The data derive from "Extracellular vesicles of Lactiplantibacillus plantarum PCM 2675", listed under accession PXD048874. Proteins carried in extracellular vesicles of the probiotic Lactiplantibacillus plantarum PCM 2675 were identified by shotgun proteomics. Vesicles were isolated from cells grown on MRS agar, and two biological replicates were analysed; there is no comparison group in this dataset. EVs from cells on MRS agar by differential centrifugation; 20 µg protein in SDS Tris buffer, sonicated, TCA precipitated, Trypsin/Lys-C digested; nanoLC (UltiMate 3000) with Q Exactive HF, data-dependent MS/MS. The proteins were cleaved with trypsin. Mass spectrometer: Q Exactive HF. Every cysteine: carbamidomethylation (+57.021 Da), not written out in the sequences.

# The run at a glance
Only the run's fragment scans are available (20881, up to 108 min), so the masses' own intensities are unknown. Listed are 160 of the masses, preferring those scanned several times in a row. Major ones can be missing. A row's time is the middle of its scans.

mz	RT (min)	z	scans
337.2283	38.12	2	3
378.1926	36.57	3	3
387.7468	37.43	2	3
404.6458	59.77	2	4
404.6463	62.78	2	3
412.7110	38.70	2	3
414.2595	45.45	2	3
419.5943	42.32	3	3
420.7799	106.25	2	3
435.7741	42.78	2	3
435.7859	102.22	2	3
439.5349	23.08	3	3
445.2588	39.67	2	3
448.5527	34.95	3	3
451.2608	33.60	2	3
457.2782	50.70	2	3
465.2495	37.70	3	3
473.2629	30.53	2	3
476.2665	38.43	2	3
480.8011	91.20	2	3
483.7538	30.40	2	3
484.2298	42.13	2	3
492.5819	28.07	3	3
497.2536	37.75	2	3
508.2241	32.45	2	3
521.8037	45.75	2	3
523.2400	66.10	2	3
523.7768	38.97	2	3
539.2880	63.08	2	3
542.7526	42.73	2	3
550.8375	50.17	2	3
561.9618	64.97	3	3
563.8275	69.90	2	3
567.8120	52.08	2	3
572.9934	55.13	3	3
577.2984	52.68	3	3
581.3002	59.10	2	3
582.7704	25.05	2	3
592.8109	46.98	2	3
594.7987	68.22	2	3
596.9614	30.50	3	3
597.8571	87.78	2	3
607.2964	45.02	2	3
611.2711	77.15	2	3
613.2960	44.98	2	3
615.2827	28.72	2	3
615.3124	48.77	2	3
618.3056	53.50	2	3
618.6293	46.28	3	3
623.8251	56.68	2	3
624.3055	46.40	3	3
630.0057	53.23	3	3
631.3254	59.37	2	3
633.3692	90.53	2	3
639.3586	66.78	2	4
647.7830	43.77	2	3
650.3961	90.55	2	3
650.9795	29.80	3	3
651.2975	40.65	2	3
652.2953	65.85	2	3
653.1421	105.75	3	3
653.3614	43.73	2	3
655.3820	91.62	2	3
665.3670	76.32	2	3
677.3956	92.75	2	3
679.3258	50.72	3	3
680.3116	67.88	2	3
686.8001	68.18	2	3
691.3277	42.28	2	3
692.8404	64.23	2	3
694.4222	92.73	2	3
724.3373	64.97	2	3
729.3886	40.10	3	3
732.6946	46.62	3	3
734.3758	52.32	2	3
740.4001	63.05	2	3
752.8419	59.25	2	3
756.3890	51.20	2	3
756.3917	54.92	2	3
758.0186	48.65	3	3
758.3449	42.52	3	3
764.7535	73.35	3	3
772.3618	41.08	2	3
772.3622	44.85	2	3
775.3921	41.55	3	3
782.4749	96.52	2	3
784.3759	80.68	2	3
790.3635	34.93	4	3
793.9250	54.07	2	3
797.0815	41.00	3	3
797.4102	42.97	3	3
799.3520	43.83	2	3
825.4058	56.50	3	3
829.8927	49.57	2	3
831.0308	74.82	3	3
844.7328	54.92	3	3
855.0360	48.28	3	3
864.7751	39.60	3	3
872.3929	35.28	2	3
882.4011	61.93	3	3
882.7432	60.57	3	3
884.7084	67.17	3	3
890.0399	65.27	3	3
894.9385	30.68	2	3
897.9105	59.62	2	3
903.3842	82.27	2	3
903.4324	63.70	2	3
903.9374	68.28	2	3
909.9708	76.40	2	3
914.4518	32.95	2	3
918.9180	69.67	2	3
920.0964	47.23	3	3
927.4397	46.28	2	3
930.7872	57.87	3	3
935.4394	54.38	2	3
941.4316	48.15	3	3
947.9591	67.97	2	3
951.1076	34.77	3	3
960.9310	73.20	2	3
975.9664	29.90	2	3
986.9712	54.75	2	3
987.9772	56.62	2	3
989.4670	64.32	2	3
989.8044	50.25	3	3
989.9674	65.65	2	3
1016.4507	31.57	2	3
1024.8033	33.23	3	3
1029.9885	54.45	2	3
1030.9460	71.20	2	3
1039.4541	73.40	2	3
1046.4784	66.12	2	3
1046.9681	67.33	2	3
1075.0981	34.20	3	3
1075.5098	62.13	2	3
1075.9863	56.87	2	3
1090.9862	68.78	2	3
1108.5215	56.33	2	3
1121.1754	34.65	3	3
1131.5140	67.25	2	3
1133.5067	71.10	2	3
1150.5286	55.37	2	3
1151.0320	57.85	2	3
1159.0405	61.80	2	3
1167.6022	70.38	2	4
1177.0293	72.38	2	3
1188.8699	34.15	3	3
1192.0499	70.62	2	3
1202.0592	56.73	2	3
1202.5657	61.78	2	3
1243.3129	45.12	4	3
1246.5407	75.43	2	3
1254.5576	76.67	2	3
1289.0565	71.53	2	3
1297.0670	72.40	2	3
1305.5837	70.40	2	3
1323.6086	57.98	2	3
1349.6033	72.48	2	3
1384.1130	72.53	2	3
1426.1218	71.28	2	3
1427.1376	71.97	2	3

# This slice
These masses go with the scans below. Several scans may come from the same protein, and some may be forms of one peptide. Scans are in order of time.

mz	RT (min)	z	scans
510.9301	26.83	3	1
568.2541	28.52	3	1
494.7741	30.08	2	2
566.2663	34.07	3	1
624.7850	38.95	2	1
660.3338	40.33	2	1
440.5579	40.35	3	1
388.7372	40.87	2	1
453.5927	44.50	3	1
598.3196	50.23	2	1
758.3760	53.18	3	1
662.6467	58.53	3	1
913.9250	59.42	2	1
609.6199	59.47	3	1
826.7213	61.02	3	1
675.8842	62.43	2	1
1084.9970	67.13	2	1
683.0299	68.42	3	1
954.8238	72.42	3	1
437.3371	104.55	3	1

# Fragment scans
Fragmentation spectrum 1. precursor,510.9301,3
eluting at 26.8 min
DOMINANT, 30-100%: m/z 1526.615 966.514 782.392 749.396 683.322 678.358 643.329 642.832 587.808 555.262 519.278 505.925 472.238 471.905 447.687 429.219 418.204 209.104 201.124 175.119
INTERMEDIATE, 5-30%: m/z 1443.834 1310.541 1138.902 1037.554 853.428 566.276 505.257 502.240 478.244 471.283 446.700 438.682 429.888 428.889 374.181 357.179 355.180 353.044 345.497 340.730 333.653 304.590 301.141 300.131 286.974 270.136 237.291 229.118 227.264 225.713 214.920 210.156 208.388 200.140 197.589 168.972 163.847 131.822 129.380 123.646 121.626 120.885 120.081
Possible sequences: {"VEQHALAVQHQDR": "99%"}
Matched peaks: y1+ = 175.119, a2+ = 201.124, int. HA = 209.104, b2+ = 229.118, y5-NH3++ = 333.653, b3+ = 357.179, y3+ = 418.204, prec-NH3+++ = 505.257, y9++ = 519.278, y4+ = 555.262, y10++ = 587.808, y11-H2O++ = 642.832, y11-NH3++ = 643.329, b6+ = 678.358, y5+ = 683.322, b7+ = 749.396, y6+ = 782.392, y7+ = 853.428, y8+ = 966.514, y9+ = 1037.554

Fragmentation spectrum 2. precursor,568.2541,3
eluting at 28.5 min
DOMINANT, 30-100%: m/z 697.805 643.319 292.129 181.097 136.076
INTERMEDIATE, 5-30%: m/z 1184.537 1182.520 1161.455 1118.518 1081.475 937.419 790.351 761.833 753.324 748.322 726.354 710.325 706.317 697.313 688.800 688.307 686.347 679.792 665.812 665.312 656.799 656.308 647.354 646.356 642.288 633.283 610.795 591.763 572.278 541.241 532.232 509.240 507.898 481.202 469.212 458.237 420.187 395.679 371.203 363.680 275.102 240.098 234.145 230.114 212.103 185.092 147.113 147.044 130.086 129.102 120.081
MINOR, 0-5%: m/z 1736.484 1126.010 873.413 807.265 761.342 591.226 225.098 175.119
Possible sequences: {"YQQTTGSFM[+15.9949]ANSHSK": "99%"}
Matched peaks: Imm-F = 120.081, y1-H2O+ = 129.102, y1-NH3+ = 130.086, Imm-Y = 136.076, y1+ = 147.113, int. QT-H2O = 212.103, int. SH = 225.098, int. QT = 230.114, y2+ = 234.145, b2-NH3+ = 275.102, b2+ = 292.129, y7-CH4SO++ = 363.680, y3+ = 371.203, y7++ = 395.679, b3+ = 420.187, y4+ = 458.237, y8++ = 469.212, y10-CH4SO++ = 509.240, y10-H2O++ = 532.232, y10++ = 541.241, y5+ = 572.278, y11++ = 591.763, y12-H2O++ = 633.283, y12++ = 642.288, y6+ = 643.319, y13-H2O++ = 697.313, y13-NH3++ = 697.805, y13++ = 706.317, y7-CH4SO+ = 726.354, b7-H2O+ = 748.322, y14-H2O++ = 761.342, y14-NH3++ = 761.833, y7+ = 790.351, y8+ = 937.419, y10+ = 1081.475, y11-CH4SO+ = 1118.518, y11+ = 1182.520

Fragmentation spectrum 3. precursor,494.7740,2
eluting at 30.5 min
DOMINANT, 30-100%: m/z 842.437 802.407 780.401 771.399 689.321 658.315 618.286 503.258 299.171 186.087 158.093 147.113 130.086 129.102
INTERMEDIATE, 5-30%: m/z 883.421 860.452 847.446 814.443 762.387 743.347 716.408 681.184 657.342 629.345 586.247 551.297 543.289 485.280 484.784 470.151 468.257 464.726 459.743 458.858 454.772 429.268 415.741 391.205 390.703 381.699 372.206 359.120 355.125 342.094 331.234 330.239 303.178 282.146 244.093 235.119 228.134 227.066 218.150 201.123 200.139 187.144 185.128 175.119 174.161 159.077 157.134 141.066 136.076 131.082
Possible sequences: {"SAIRDDLAK": "80%"}
Matched peaks: y1-H2O+ = 129.102, y1-NH3+ = 130.086, a2+ = 131.082, b2-H2O+ = 141.066, y1+ = 147.113, b2+ = 159.077, y2-H2O+ = 200.139, y2-NH3+ = 201.123, y2+ = 218.150, y3+ = 331.234, y7++ = 415.741, b5+ = 543.289, b6+ = 658.315, b7+ = 771.399, a8+ = 814.443, b8+ = 842.437

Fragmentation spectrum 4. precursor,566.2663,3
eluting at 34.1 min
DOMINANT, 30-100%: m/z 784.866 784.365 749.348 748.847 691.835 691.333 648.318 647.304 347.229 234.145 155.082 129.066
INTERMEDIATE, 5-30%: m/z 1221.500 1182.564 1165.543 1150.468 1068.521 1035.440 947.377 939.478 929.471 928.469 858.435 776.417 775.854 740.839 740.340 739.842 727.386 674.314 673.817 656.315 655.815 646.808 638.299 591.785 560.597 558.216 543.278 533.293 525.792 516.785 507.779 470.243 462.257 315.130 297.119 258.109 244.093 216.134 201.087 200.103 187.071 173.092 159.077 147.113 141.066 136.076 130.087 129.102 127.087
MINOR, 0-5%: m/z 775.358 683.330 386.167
Possible sequences: {"GAADAQNEYKDADLSK isolated at M+1": "99%"}
Matched peaks: b2+ = 129.066, y1-H2O+ = 129.102, y1-NH3+ = 130.087, Imm-Y = 136.076, y1+ = 147.113, int. AD-CO = 159.077, int. AD = 187.071, b3+ = 200.103, y2-H2O+ = 216.134, y2+ = 234.145, int. NE = 244.093, int. AAD = 258.109, b4-H2O+ = 297.119, b4+ = 315.130, y3+ = 347.229, b5+ = 386.167, y4+ = 462.257, y8++ = 470.243, y5+ = 533.293, y10++ = 591.785, y11-H2O++ = 646.808, y11-NH3++ = 647.304, y6+ = 648.318, y11++ = 655.815, y11++ M+1 = 656.315, y12++ = 691.333, y12++ M+1 = 691.835, y13-H2O++ = 739.842, y13-NH3++ = 740.340, y13-NH3++ M+1 = 740.839, y13++ = 748.847, y13++ M+1 = 749.348, y14-H2O++ = 775.358, y14-NH3++ = 775.854, y7+ = 776.417, y14++ = 784.365, y14++ M+1 = 784.866, y8+ = 939.478, y9+ = 1068.521, y10-NH3+ = 1165.543, y10+ = 1182.564

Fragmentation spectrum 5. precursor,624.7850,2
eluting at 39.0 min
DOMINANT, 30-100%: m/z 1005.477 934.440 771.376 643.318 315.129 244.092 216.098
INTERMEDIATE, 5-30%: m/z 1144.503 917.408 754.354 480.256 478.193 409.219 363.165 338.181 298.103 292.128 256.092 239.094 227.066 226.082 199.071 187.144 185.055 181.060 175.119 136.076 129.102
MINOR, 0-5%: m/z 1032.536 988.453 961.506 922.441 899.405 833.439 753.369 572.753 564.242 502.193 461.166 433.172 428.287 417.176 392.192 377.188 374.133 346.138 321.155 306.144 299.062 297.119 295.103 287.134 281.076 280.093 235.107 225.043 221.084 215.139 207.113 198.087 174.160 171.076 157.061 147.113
Possible sequences: {"NEAYQYAAYR": "99%"}
Matched peaks: Imm-Y = 136.076, y1+ = 175.119, int. AY-CO = 207.113, a2+ = 216.098, b2-H2O+ = 226.082, b2-NH3+ = 227.066, int. AY = 235.107, b2+ = 244.092, a3+ = 287.134, int. YQ = 292.128, b3-H2O+ = 297.119, b3-NH3+ = 298.103, int. YAA = 306.144, b3+ = 315.129, y2-NH3+ = 321.155, y2+ = 338.181, int. AYQ = 363.165, y3-NH3+ = 392.192, y3+ = 409.219, b4-NH3+ = 461.166, b4+ = 478.193, y4+ = 480.256, y5+ = 643.318, y6-NH3+ = 754.354, y6+ = 771.376, y7-NH3+ = 917.408, y7+ = 934.440, y8-NH3+ = 988.453, y8+ = 1005.477

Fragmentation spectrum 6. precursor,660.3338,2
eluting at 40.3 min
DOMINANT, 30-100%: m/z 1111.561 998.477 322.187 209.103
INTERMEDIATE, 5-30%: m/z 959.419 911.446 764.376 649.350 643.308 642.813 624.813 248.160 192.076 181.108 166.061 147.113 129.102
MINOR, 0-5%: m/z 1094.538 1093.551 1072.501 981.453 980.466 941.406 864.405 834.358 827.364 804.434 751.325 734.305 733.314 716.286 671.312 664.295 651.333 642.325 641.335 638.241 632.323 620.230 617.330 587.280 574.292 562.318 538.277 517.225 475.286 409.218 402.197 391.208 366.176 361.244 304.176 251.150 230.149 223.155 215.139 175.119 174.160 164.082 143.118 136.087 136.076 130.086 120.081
Possible sequences: {"AHISFDSSNLTK": "99%"}
Matched peaks: Imm-F = 120.081, y1-H2O+ = 129.102, y1-NH3+ = 130.086, y1+ = 147.113, a2+ = 181.108, b2+ = 209.103, int. LT = 215.139, int. HI-CO = 223.155, y2-H2O+ = 230.149, y2+ = 248.160, int. HI = 251.150, b3-H2O+ = 304.176, b3+ = 322.187, y3+ = 361.244, b4-H2O+ = 391.208, int. SSNL = 402.197, b4+ = 409.218, y4+ = 475.286, b5-H2O+ = 538.277, y5+ = 562.318, b11++ = 587.280, y11++ = 624.813, y6-NH3+ = 632.323, y6+ = 649.350, prec-H2O++ = 651.333, b6+ = 671.312, y7+ = 764.376, b8-H2O+ = 827.364, y8+ = 911.446, b9-H2O+ = 941.406, b9+ = 959.419, y9-H2O+ = 980.466, y9-NH3+ = 981.453, y9+ = 998.477, b10+ = 1072.501, y10-H2O+ = 1093.551, y10-NH3+ = 1094.538, y10+ = 1111.561

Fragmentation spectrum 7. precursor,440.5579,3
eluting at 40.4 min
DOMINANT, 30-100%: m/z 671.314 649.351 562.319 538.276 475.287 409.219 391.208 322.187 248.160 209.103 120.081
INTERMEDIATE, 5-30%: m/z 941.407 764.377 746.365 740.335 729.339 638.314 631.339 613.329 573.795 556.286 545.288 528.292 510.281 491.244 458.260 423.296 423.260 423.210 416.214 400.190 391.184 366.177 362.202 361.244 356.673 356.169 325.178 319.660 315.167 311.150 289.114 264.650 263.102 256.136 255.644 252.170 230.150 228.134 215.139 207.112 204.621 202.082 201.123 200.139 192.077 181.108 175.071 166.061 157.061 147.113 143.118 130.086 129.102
The same neutral mass as scan 6, at another charge and at about the same time. Shared peaks include that scan's b6+, y1+, y2+, y3+, y4+, y5+, y6+ and y7+.
Possible sequences: {"AHISFDSSNLTK": "99%"}
Matched peaks: Imm-F = 120.081, y1-H2O+ = 129.102, y1-NH3+ = 130.086, y1+ = 147.113, int. SS-H2O = 157.061, int. SS = 175.071, a2+ = 181.108, int. NL-CO = 200.139, int. IS = 201.123, int. SN = 202.082, b2+ = 209.103, int. LT = 215.139, int. NL = 228.134, y2-H2O+ = 230.150, y2+ = 248.160, int. FD = 263.102, int. SSN = 289.114, int. SNL = 315.167, b3+ = 322.187, y6++ = 325.178, y3+ = 361.244, b4-H2O+ = 391.208, b4+ = 409.219, int. SNLT = 416.214, y4-NH3+ = 458.260, y4+ = 475.287, a5+ = 528.292, b5-H2O+ = 538.276, y5-NH3+ = 545.288, b5+ = 556.286, y5+ = 562.319, y6-H2O+ = 631.339, y6+ = 649.351, b6+ = 671.314, b7-H2O+ = 740.335, y7-H2O+ = 746.365, y7+ = 764.377, b9-H2O+ = 941.407

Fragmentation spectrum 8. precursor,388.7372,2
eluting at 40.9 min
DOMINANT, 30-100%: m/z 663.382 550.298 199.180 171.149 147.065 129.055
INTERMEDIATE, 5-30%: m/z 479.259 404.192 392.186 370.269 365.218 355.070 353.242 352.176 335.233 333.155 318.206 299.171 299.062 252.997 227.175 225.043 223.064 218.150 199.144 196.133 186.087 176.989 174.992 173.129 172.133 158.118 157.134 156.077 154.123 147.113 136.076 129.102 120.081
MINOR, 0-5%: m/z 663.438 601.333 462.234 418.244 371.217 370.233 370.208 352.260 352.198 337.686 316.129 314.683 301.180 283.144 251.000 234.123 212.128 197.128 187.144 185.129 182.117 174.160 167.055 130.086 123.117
Possible sequences: {"ILANFAK": "98%"}
Matched peaks: Imm-F = 120.081, y1-H2O+ = 129.102, y1-NH3+ = 130.086, y1+ = 147.113, a2+ = 199.180, y2+ = 218.150, b2+ = 227.175, int. LAN = 299.171, int. ANF = 333.155, y3+ = 365.218, int. ANFA = 404.192, y4-NH3+ = 462.234, y4+ = 479.259, y5+ = 550.298, y6+ = 663.382

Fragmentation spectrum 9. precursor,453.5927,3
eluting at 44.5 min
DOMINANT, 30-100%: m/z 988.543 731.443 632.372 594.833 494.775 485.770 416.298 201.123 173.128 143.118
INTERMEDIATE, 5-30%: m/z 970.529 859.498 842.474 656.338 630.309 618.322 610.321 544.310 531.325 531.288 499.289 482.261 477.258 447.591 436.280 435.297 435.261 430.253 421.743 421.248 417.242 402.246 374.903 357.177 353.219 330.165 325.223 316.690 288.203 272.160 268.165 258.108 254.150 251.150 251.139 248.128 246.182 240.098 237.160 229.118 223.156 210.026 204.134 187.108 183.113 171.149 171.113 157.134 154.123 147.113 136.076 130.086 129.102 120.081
Possible sequences: {"GLTVEQVTDLRK": "99%"}
Matched peaks: y1-H2O+ = 129.102, y1-NH3+ = 130.086, a2+ = 143.118, y1+ = 147.113, b2+ = 171.113, int. TV-CO = 173.128, int. TV-H2O = 183.113, int. TV = 201.123, int. VE = 229.118, int. EQ-H2O = 240.098, b3-H2O+ = 254.150, int. EQ = 258.108, b3+ = 272.160, y5++ = 316.690, int. TVE = 330.165, b4-H2O+ = 353.219, int. VEQ = 357.177, y3+ = 416.298, y7-H2O++ = 421.248, y7-NH3++ = 421.743, y7++ = 430.253, prec-H2O+++ = 447.591, b5-H2O+ = 482.261, y8-H2O++ = 485.770, y8++ = 494.775, y4+ = 531.325, y9++ = 544.310, y10++ = 594.833, b6-H2O+ = 610.321, y5+ = 632.372, y6+ = 731.443, y7-NH3+ = 842.474, y7+ = 859.498, y8-H2O+ = 970.529, y8+ = 988.543

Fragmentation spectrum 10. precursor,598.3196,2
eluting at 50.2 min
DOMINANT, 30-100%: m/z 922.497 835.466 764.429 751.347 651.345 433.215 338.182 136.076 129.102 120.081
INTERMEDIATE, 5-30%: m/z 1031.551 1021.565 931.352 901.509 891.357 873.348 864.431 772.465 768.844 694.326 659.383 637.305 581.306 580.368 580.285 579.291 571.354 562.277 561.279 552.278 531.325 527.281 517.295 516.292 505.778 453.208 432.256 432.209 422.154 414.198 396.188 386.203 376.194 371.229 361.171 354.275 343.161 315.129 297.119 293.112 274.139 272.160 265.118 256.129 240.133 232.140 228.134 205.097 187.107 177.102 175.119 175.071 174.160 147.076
Possible sequences: {"SSVSAIVVDYR": "99%"}
Matched peaks: Imm-Y = 136.076, a2+ = 147.076, b2+ = 175.071, y1+ = 175.119, int. SV = 187.107, b3-H2O+ = 256.129, int. SAI = 272.160, b3+ = 274.139, y2+ = 338.182, b4-H2O+ = 343.161, b4+ = 361.171, int. VSAI = 371.229, b5-H2O+ = 414.198, b5+ = 432.209, y3+ = 453.208, b6-H2O+ = 527.281, y4+ = 552.278, y5+ = 651.345, y6+ = 764.429, y7+ = 835.466, y8+ = 922.497, y9+ = 1021.565
Probable co-eluting peptide: YEELQVTVGR, 2+, precursor 597.31. Ions: y2+ = 232.140, b2+ = 293.112, b3+ = 422.154, y4+ = 432.256, y5+ = 531.325, y6+ = 659.383, y7+ = 772.465, y8+ = 901.509

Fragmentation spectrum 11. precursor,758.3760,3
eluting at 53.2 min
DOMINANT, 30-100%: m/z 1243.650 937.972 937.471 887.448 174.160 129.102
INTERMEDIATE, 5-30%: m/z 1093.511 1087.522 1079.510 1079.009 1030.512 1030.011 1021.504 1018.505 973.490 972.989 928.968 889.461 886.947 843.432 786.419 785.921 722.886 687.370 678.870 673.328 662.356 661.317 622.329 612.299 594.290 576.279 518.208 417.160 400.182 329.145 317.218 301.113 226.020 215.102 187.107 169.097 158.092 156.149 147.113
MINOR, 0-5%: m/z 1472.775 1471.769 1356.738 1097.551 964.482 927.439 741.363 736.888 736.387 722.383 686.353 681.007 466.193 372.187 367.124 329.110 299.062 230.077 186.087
Possible sequences: {"VDNATSDVDIPKETENLDGLK": "99%"}
Matched peaks: y1-H2O+ = 129.102, y1+ = 147.113, a2+ = 187.107, b2+ = 215.102, int. DNA = 301.113, y3+ = 317.218, b3+ = 329.145, a4+ = 372.187, b4+ = 400.182, int. SDVD = 417.160, y11++ = 622.329, y12++ = 678.870, y13++ = 736.387, y13++ M+1 = 736.888, y14++ = 785.921, y15++ = 843.432, y16++ = 886.947, y16++ M+1 = 887.448, y8+ = 889.461, y17++ = 937.471, y17++ M+1 = 937.972, y18-NH3++ = 964.482, y18++ = 972.989, y18++ M+1 = 973.490, y9+ = 1018.505, y19-NH3++ = 1021.504, y19++ = 1030.011, y19++ M+1 = 1030.512, y20-NH3++ = 1079.009, y20-NH3++ M+1 = 1079.510, y20++ = 1087.522, y11+ = 1243.650, y12+ = 1356.738, y13+ = 1471.769, y13+ M+1 = 1472.775

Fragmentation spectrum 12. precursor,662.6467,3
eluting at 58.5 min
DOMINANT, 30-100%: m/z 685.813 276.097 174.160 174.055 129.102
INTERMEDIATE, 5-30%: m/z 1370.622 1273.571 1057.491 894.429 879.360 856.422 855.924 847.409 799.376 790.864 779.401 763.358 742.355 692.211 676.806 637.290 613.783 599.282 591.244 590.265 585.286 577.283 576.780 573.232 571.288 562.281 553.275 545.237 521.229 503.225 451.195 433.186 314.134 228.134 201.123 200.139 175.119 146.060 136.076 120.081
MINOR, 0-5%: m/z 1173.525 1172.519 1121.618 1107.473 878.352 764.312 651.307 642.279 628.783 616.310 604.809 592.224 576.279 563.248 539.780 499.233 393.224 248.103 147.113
Possible sequences: {"GW[+31.9898]LNLPTDYDKEEFAR": "90%"}
Matched peaks: Imm-F = 120.081, Imm-Y = 136.076, y1+ = 175.119, int. LN-CO = 200.139, int. LN = 228.134, a2+ = 248.103, b2+ = 276.097, int. PTD = 314.134, y3+ = 393.224, b4+ = 503.225, int. PTDYD = 592.224, b5-NH3+ = 599.282, b5+ = 616.310, y10++ = 637.290, y5+ = 651.307, y11-H2O++ = 676.806, y11++ = 685.813, y12++ = 742.355, y6+ = 779.401, y13-NH3++ = 790.864, y13++ = 799.376, y14-NH3++ = 847.409, y14++ = 855.924, y14++ M+1 = 856.422, y7+ = 894.429, y8+ = 1057.491, y9+ = 1172.519, y9+ M+1 = 1173.525, y10+ = 1273.571, y11+ = 1370.622

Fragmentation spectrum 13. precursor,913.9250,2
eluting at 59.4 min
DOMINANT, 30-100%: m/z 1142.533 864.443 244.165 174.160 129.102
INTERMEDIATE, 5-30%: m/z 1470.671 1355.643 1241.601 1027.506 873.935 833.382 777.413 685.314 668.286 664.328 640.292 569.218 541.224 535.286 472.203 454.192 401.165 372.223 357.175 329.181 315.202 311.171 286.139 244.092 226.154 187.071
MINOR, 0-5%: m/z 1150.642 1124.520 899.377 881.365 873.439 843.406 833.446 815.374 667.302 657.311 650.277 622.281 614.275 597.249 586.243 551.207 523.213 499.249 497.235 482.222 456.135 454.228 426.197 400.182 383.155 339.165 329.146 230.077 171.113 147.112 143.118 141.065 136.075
Possible sequences: {"ADGLDNVDYSIEYGAPK": "99%"}
Matched peaks: y1-H2O+ = 129.102, Imm-Y = 136.075, int. GL-CO = 143.118, y1+ = 147.112, int. GL = 171.113, b2+ = 187.071, y2-H2O+ = 226.154, int. DN = 230.077, b3+ = 244.092, y2+ = 244.165, int. DGL = 286.139, y3+ = 315.202, int. DNV = 329.146, a4+ = 329.181, b4-H2O+ = 339.165, b4+ = 357.175, y4+ = 372.223, int. GLDN = 400.182, int. DGLD = 401.165, b5-H2O+ = 454.192, b5+ = 472.203, y5+ = 535.286, b6-NH3+ = 569.218, b6+ = 586.243, y6+ = 664.328, b7-H2O+ = 667.302, b7-NH3+ = 668.286, b7+ = 685.314, y7+ = 777.413, y8+ = 864.443, y9+ = 1027.506, y10-H2O+ = 1124.520, y10+ = 1142.533, y11+ = 1241.601, y12+ = 1355.643, y13+ = 1470.671

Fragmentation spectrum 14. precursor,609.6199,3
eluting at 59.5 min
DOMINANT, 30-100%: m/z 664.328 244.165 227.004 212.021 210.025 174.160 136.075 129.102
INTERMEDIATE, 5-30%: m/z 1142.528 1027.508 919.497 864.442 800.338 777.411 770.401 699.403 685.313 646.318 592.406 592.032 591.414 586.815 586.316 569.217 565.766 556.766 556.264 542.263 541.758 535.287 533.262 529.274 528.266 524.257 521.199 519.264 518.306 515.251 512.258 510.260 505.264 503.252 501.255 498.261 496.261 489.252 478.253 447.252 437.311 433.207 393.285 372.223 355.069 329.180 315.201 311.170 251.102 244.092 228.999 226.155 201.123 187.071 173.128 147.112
The same neutral mass as scan 13, at another charge and at about the same time. Recurring here: that scan's y3+, y4+, y5+, y6+, y7+, y8+, y9+ and y10+.
Possible sequences: {"ADGLDNVDYSIEYGAPK": "99%"}
Matched peaks: y1-H2O+ = 129.102, Imm-Y = 136.075, y1+ = 147.112, b2+ = 187.071, y2-H2O+ = 226.155, b3+ = 244.092, y2+ = 244.165, y3+ = 315.201, y4+ = 372.223, y5+ = 535.287, b6-NH3+ = 569.217, y6-H2O+ = 646.318, y6+ = 664.328, b7+ = 685.313, y7+ = 777.411, b8+ = 800.338, y8+ = 864.442, y9+ = 1027.508, y10+ = 1142.528

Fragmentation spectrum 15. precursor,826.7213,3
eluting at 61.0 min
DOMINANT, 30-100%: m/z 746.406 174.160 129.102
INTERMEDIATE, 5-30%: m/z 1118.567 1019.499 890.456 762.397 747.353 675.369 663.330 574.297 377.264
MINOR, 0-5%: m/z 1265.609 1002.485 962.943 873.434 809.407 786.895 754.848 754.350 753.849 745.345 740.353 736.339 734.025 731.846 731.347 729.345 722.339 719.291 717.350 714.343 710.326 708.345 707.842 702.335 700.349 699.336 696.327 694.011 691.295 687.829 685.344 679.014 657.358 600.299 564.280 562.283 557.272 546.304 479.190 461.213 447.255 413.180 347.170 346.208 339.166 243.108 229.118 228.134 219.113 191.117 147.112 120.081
Possible sequences: {"AFQNISSFDTTM[+15.9949]VEQVTDTAQK isolated at M+1": "99%"}
Matched peaks: Imm-F = 120.081, y1-H2O+ = 129.102, y1+ = 147.112, a2+ = 191.117, b2+ = 219.113, y3+ = 346.208, b3+ = 347.170, y4+ = 447.255, b4+ = 461.213, a5+ = 546.304, b5-NH3+ = 557.272, y5+ = 562.283, b5+ = 574.297, y6+ = 663.330, y7+ = 762.397, y8-NH3+ = 873.434, y8+ = 890.456, y9+ = 1019.499, y10+ = 1118.567, y11+ = 1265.609

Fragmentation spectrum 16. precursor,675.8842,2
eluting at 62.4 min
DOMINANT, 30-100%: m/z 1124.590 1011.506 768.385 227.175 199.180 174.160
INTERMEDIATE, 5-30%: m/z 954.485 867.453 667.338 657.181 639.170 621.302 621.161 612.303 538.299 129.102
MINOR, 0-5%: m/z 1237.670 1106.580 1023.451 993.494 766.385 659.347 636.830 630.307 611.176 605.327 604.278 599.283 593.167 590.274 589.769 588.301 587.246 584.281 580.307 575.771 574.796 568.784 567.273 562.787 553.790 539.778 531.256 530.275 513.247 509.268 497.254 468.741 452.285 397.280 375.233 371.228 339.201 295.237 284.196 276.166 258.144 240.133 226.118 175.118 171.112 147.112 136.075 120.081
Possible sequences: {"LLIGSVTEYVTR": "99%"}
Matched peaks: Imm-Y = 136.075, int. IG = 171.112, y1+ = 175.118, a2+ = 199.180, b2+ = 227.175, int. IGS-H2O = 240.133, int. IGS = 258.144, y2+ = 276.166, int. LIG = 284.196, int. LIGS = 371.228, y3+ = 375.233, b4+ = 397.280, y8-H2O++ = 468.741, y9-H2O++ = 497.254, y4+ = 538.299, y10-H2O++ = 553.790, y5+ = 667.338, y6+ = 768.385, y7+ = 867.453, y8+ = 954.485, y9-H2O+ = 993.494, y9+ = 1011.506, y10-H2O+ = 1106.580, y10+ = 1124.590, y11+ = 1237.670

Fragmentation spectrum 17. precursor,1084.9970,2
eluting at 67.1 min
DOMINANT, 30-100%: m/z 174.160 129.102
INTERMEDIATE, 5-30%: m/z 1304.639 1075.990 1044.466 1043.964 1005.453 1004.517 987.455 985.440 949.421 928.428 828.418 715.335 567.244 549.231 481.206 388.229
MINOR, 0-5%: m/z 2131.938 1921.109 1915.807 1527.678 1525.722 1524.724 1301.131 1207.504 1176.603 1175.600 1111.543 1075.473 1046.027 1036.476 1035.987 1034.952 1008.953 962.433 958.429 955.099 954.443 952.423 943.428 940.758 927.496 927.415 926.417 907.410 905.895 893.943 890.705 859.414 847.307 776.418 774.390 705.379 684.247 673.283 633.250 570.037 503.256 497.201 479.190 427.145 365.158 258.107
Possible sequences: {"QEADAEGYETFVIPDDVGGR isolated at M+1": "90%"}
Matched peaks: b2+ = 258.107, y4+ = 388.229, b4-NH3+ = 427.145, b5-H2O+ = 497.201, y5+ = 503.256, b7-NH3+ = 684.247, y7+ = 715.335, y8+ = 828.418, b8-NH3+ = 847.307, y11+ = 1175.600, y11+ M+1 = 1176.603, y12+ = 1304.639, y14+ = 1524.724, y14+ M+1 = 1525.722

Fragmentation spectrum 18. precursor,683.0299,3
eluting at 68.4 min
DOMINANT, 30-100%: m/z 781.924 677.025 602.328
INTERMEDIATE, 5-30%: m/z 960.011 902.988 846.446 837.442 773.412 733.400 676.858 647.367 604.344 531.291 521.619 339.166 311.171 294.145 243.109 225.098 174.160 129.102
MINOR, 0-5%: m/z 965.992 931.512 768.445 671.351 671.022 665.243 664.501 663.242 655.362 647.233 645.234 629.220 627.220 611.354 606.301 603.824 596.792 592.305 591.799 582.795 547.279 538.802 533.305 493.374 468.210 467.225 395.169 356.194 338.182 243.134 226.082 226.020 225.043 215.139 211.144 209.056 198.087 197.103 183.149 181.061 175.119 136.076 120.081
Possible sequences: {"QNLEPLFEQYINNLRR": "99%"}
Matched peaks: Imm-F = 120.081, Imm-Y = 136.076, y1+ = 175.119, int. PL-CO = 183.149, int. PL = 211.144, int. LE-CO = 215.139, b2-H2O+ = 225.098, b2-NH3+ = 226.082, b2+ = 243.109, int. LE = 243.134, b3-H2O+ = 338.182, b3-NH3+ = 339.166, b3+ = 356.194, b4-H2O+ = 467.225, b4-NH3+ = 468.210, y8++ = 538.802, y14+++ = 602.328, y5-NH3+ = 655.362, y10++ = 676.858, prec-H2O+++ = 677.025, y11++ = 733.400, y6-NH3+ = 768.445, y12-NH3++ = 773.412, y12++ = 781.924, y13-H2O++ = 837.442, y13++ = 846.446, y14++ = 902.988, y7-NH3+ = 931.512, y15++ = 960.011

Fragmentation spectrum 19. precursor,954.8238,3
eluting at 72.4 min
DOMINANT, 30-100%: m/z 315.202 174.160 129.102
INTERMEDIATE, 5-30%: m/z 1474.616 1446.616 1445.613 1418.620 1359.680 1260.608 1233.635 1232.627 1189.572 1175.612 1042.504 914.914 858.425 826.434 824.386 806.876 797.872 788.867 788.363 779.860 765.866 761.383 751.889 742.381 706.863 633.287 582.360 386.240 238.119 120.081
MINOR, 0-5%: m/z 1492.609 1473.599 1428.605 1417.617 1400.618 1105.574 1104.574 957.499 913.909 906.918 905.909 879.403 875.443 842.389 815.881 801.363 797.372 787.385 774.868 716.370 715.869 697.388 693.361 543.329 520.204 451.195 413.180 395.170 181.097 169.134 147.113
Possible sequences: {"AGFEDLKPVFAGPTAVAFSEEDPVAPAK isolated at M+2": "99%"}
Matched peaks: Imm-F = 120.081, y1-H2O+ = 129.102, y1+ = 147.113, y3+ = 315.202, y4+ = 386.240, b5+ = 520.204, y6+ = 582.360, b6+ = 633.287, y7+ = 697.388, b14-H2O++ = 706.863, b14++ = 715.869, b14++ M+1 = 716.370, b15-H2O++ = 742.381, b7+ = 761.383, y8+ = 826.434, b9+ = 957.499, y10+ = 1042.504, b10+ = 1104.574, y22-H2O++ = 1105.574, b11+ = 1175.612, y11+ = 1189.572, b12+ = 1232.627, b12+ M+1 = 1233.635, y12+ = 1260.608, y13+ = 1359.680

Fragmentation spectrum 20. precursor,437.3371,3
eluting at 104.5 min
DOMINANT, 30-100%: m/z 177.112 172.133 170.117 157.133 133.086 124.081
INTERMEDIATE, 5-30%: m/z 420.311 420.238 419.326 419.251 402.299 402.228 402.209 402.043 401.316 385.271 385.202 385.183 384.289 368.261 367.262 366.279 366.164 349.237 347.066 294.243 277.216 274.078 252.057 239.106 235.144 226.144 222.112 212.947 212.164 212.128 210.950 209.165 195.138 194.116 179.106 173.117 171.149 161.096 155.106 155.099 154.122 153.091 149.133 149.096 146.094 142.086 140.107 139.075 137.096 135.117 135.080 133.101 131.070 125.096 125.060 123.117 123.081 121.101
Possible sequences: unassigned

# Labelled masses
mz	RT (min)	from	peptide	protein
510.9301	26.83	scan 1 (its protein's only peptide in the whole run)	VEQHALAVQHQDR	Uncharacterized protein (A0A166H9R2) (rests on one peptide)
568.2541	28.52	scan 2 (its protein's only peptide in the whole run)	YQQTTGSFM[+15.9949]ANSHSK	sip1 (rests on one peptide)
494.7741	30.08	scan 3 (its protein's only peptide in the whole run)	SAIRDDLAK (uncertain)	Uncharacterized protein (A0ABD7IPA3), if the peptide is right (rests on one peptide)
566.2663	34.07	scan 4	GAADAQNEYKDADLSK isolated at M+1	pgi
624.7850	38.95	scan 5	NEAYQYAAYR	pgi
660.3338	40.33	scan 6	AHISFDSSNLTK	pgi
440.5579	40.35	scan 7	AHISFDSSNLTK	pgi
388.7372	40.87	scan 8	ILANFAK	rplJ
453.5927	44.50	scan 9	GLTVEQVTDLRK	rplJ
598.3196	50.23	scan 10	SSVSAIVVDYR	rplJ
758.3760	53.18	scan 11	VDNATSDVDIPKETENLDGLK	pgi
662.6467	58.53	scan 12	GW[+31.9898]LNLPTDYDKEEFAR	pgi
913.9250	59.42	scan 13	ADGLDNVDYSIEYGAPK	Universal stress protein (A0A241RTH2)
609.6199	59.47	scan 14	ADGLDNVDYSIEYGAPK	Universal stress protein (A0A241RTH2)
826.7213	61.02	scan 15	AFQNISSFDTTM[+15.9949]VEQVTDTAQK isolated at M+1	Universal stress protein (A0A241RTH2)
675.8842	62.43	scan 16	LLIGSVTEYVTR	Universal stress protein (A0A241RTH2)
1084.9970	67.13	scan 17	QEADAEGYETFVIPDDVGGR isolated at M+1	pgi
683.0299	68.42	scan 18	QNLEPLFEQYINNLRR	KRT5 of Homo sapiens (or a close relative), a contaminant
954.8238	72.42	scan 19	AGFEDLKPVFAGPTAVAFSEEDPVAPAK isolated at M+2	rplJ
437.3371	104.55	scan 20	unassigned	-

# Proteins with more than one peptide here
- Scans 4, 5, 6, 7, 11, 12 and 17: 6 peptides of Glucose-6-phosphate isomerase (pgi, Q88UI4, Lactiplantibacillus plantarum). These scans cover residues 2-13, 46-61, 188-207, 232-257 and 331-351 of its 450 residues.
- Scans 8, 9, 10 and 19: 4 peptides of Large ribosomal subunit protein uL10 (rplJ, Q88YW8, Lactiplantibacillus plantarum). These scans cover residues 22-44 and 68-102 of its 167 residues.
- Scans 13, 14, 15 and 16: 3 peptides of Universal stress protein (C6Y08_18150, A0A241RTH2, Lactiplantibacillus pentosus). These scans cover residues 48-69, 80-96 and 125-136 of its 160 residues.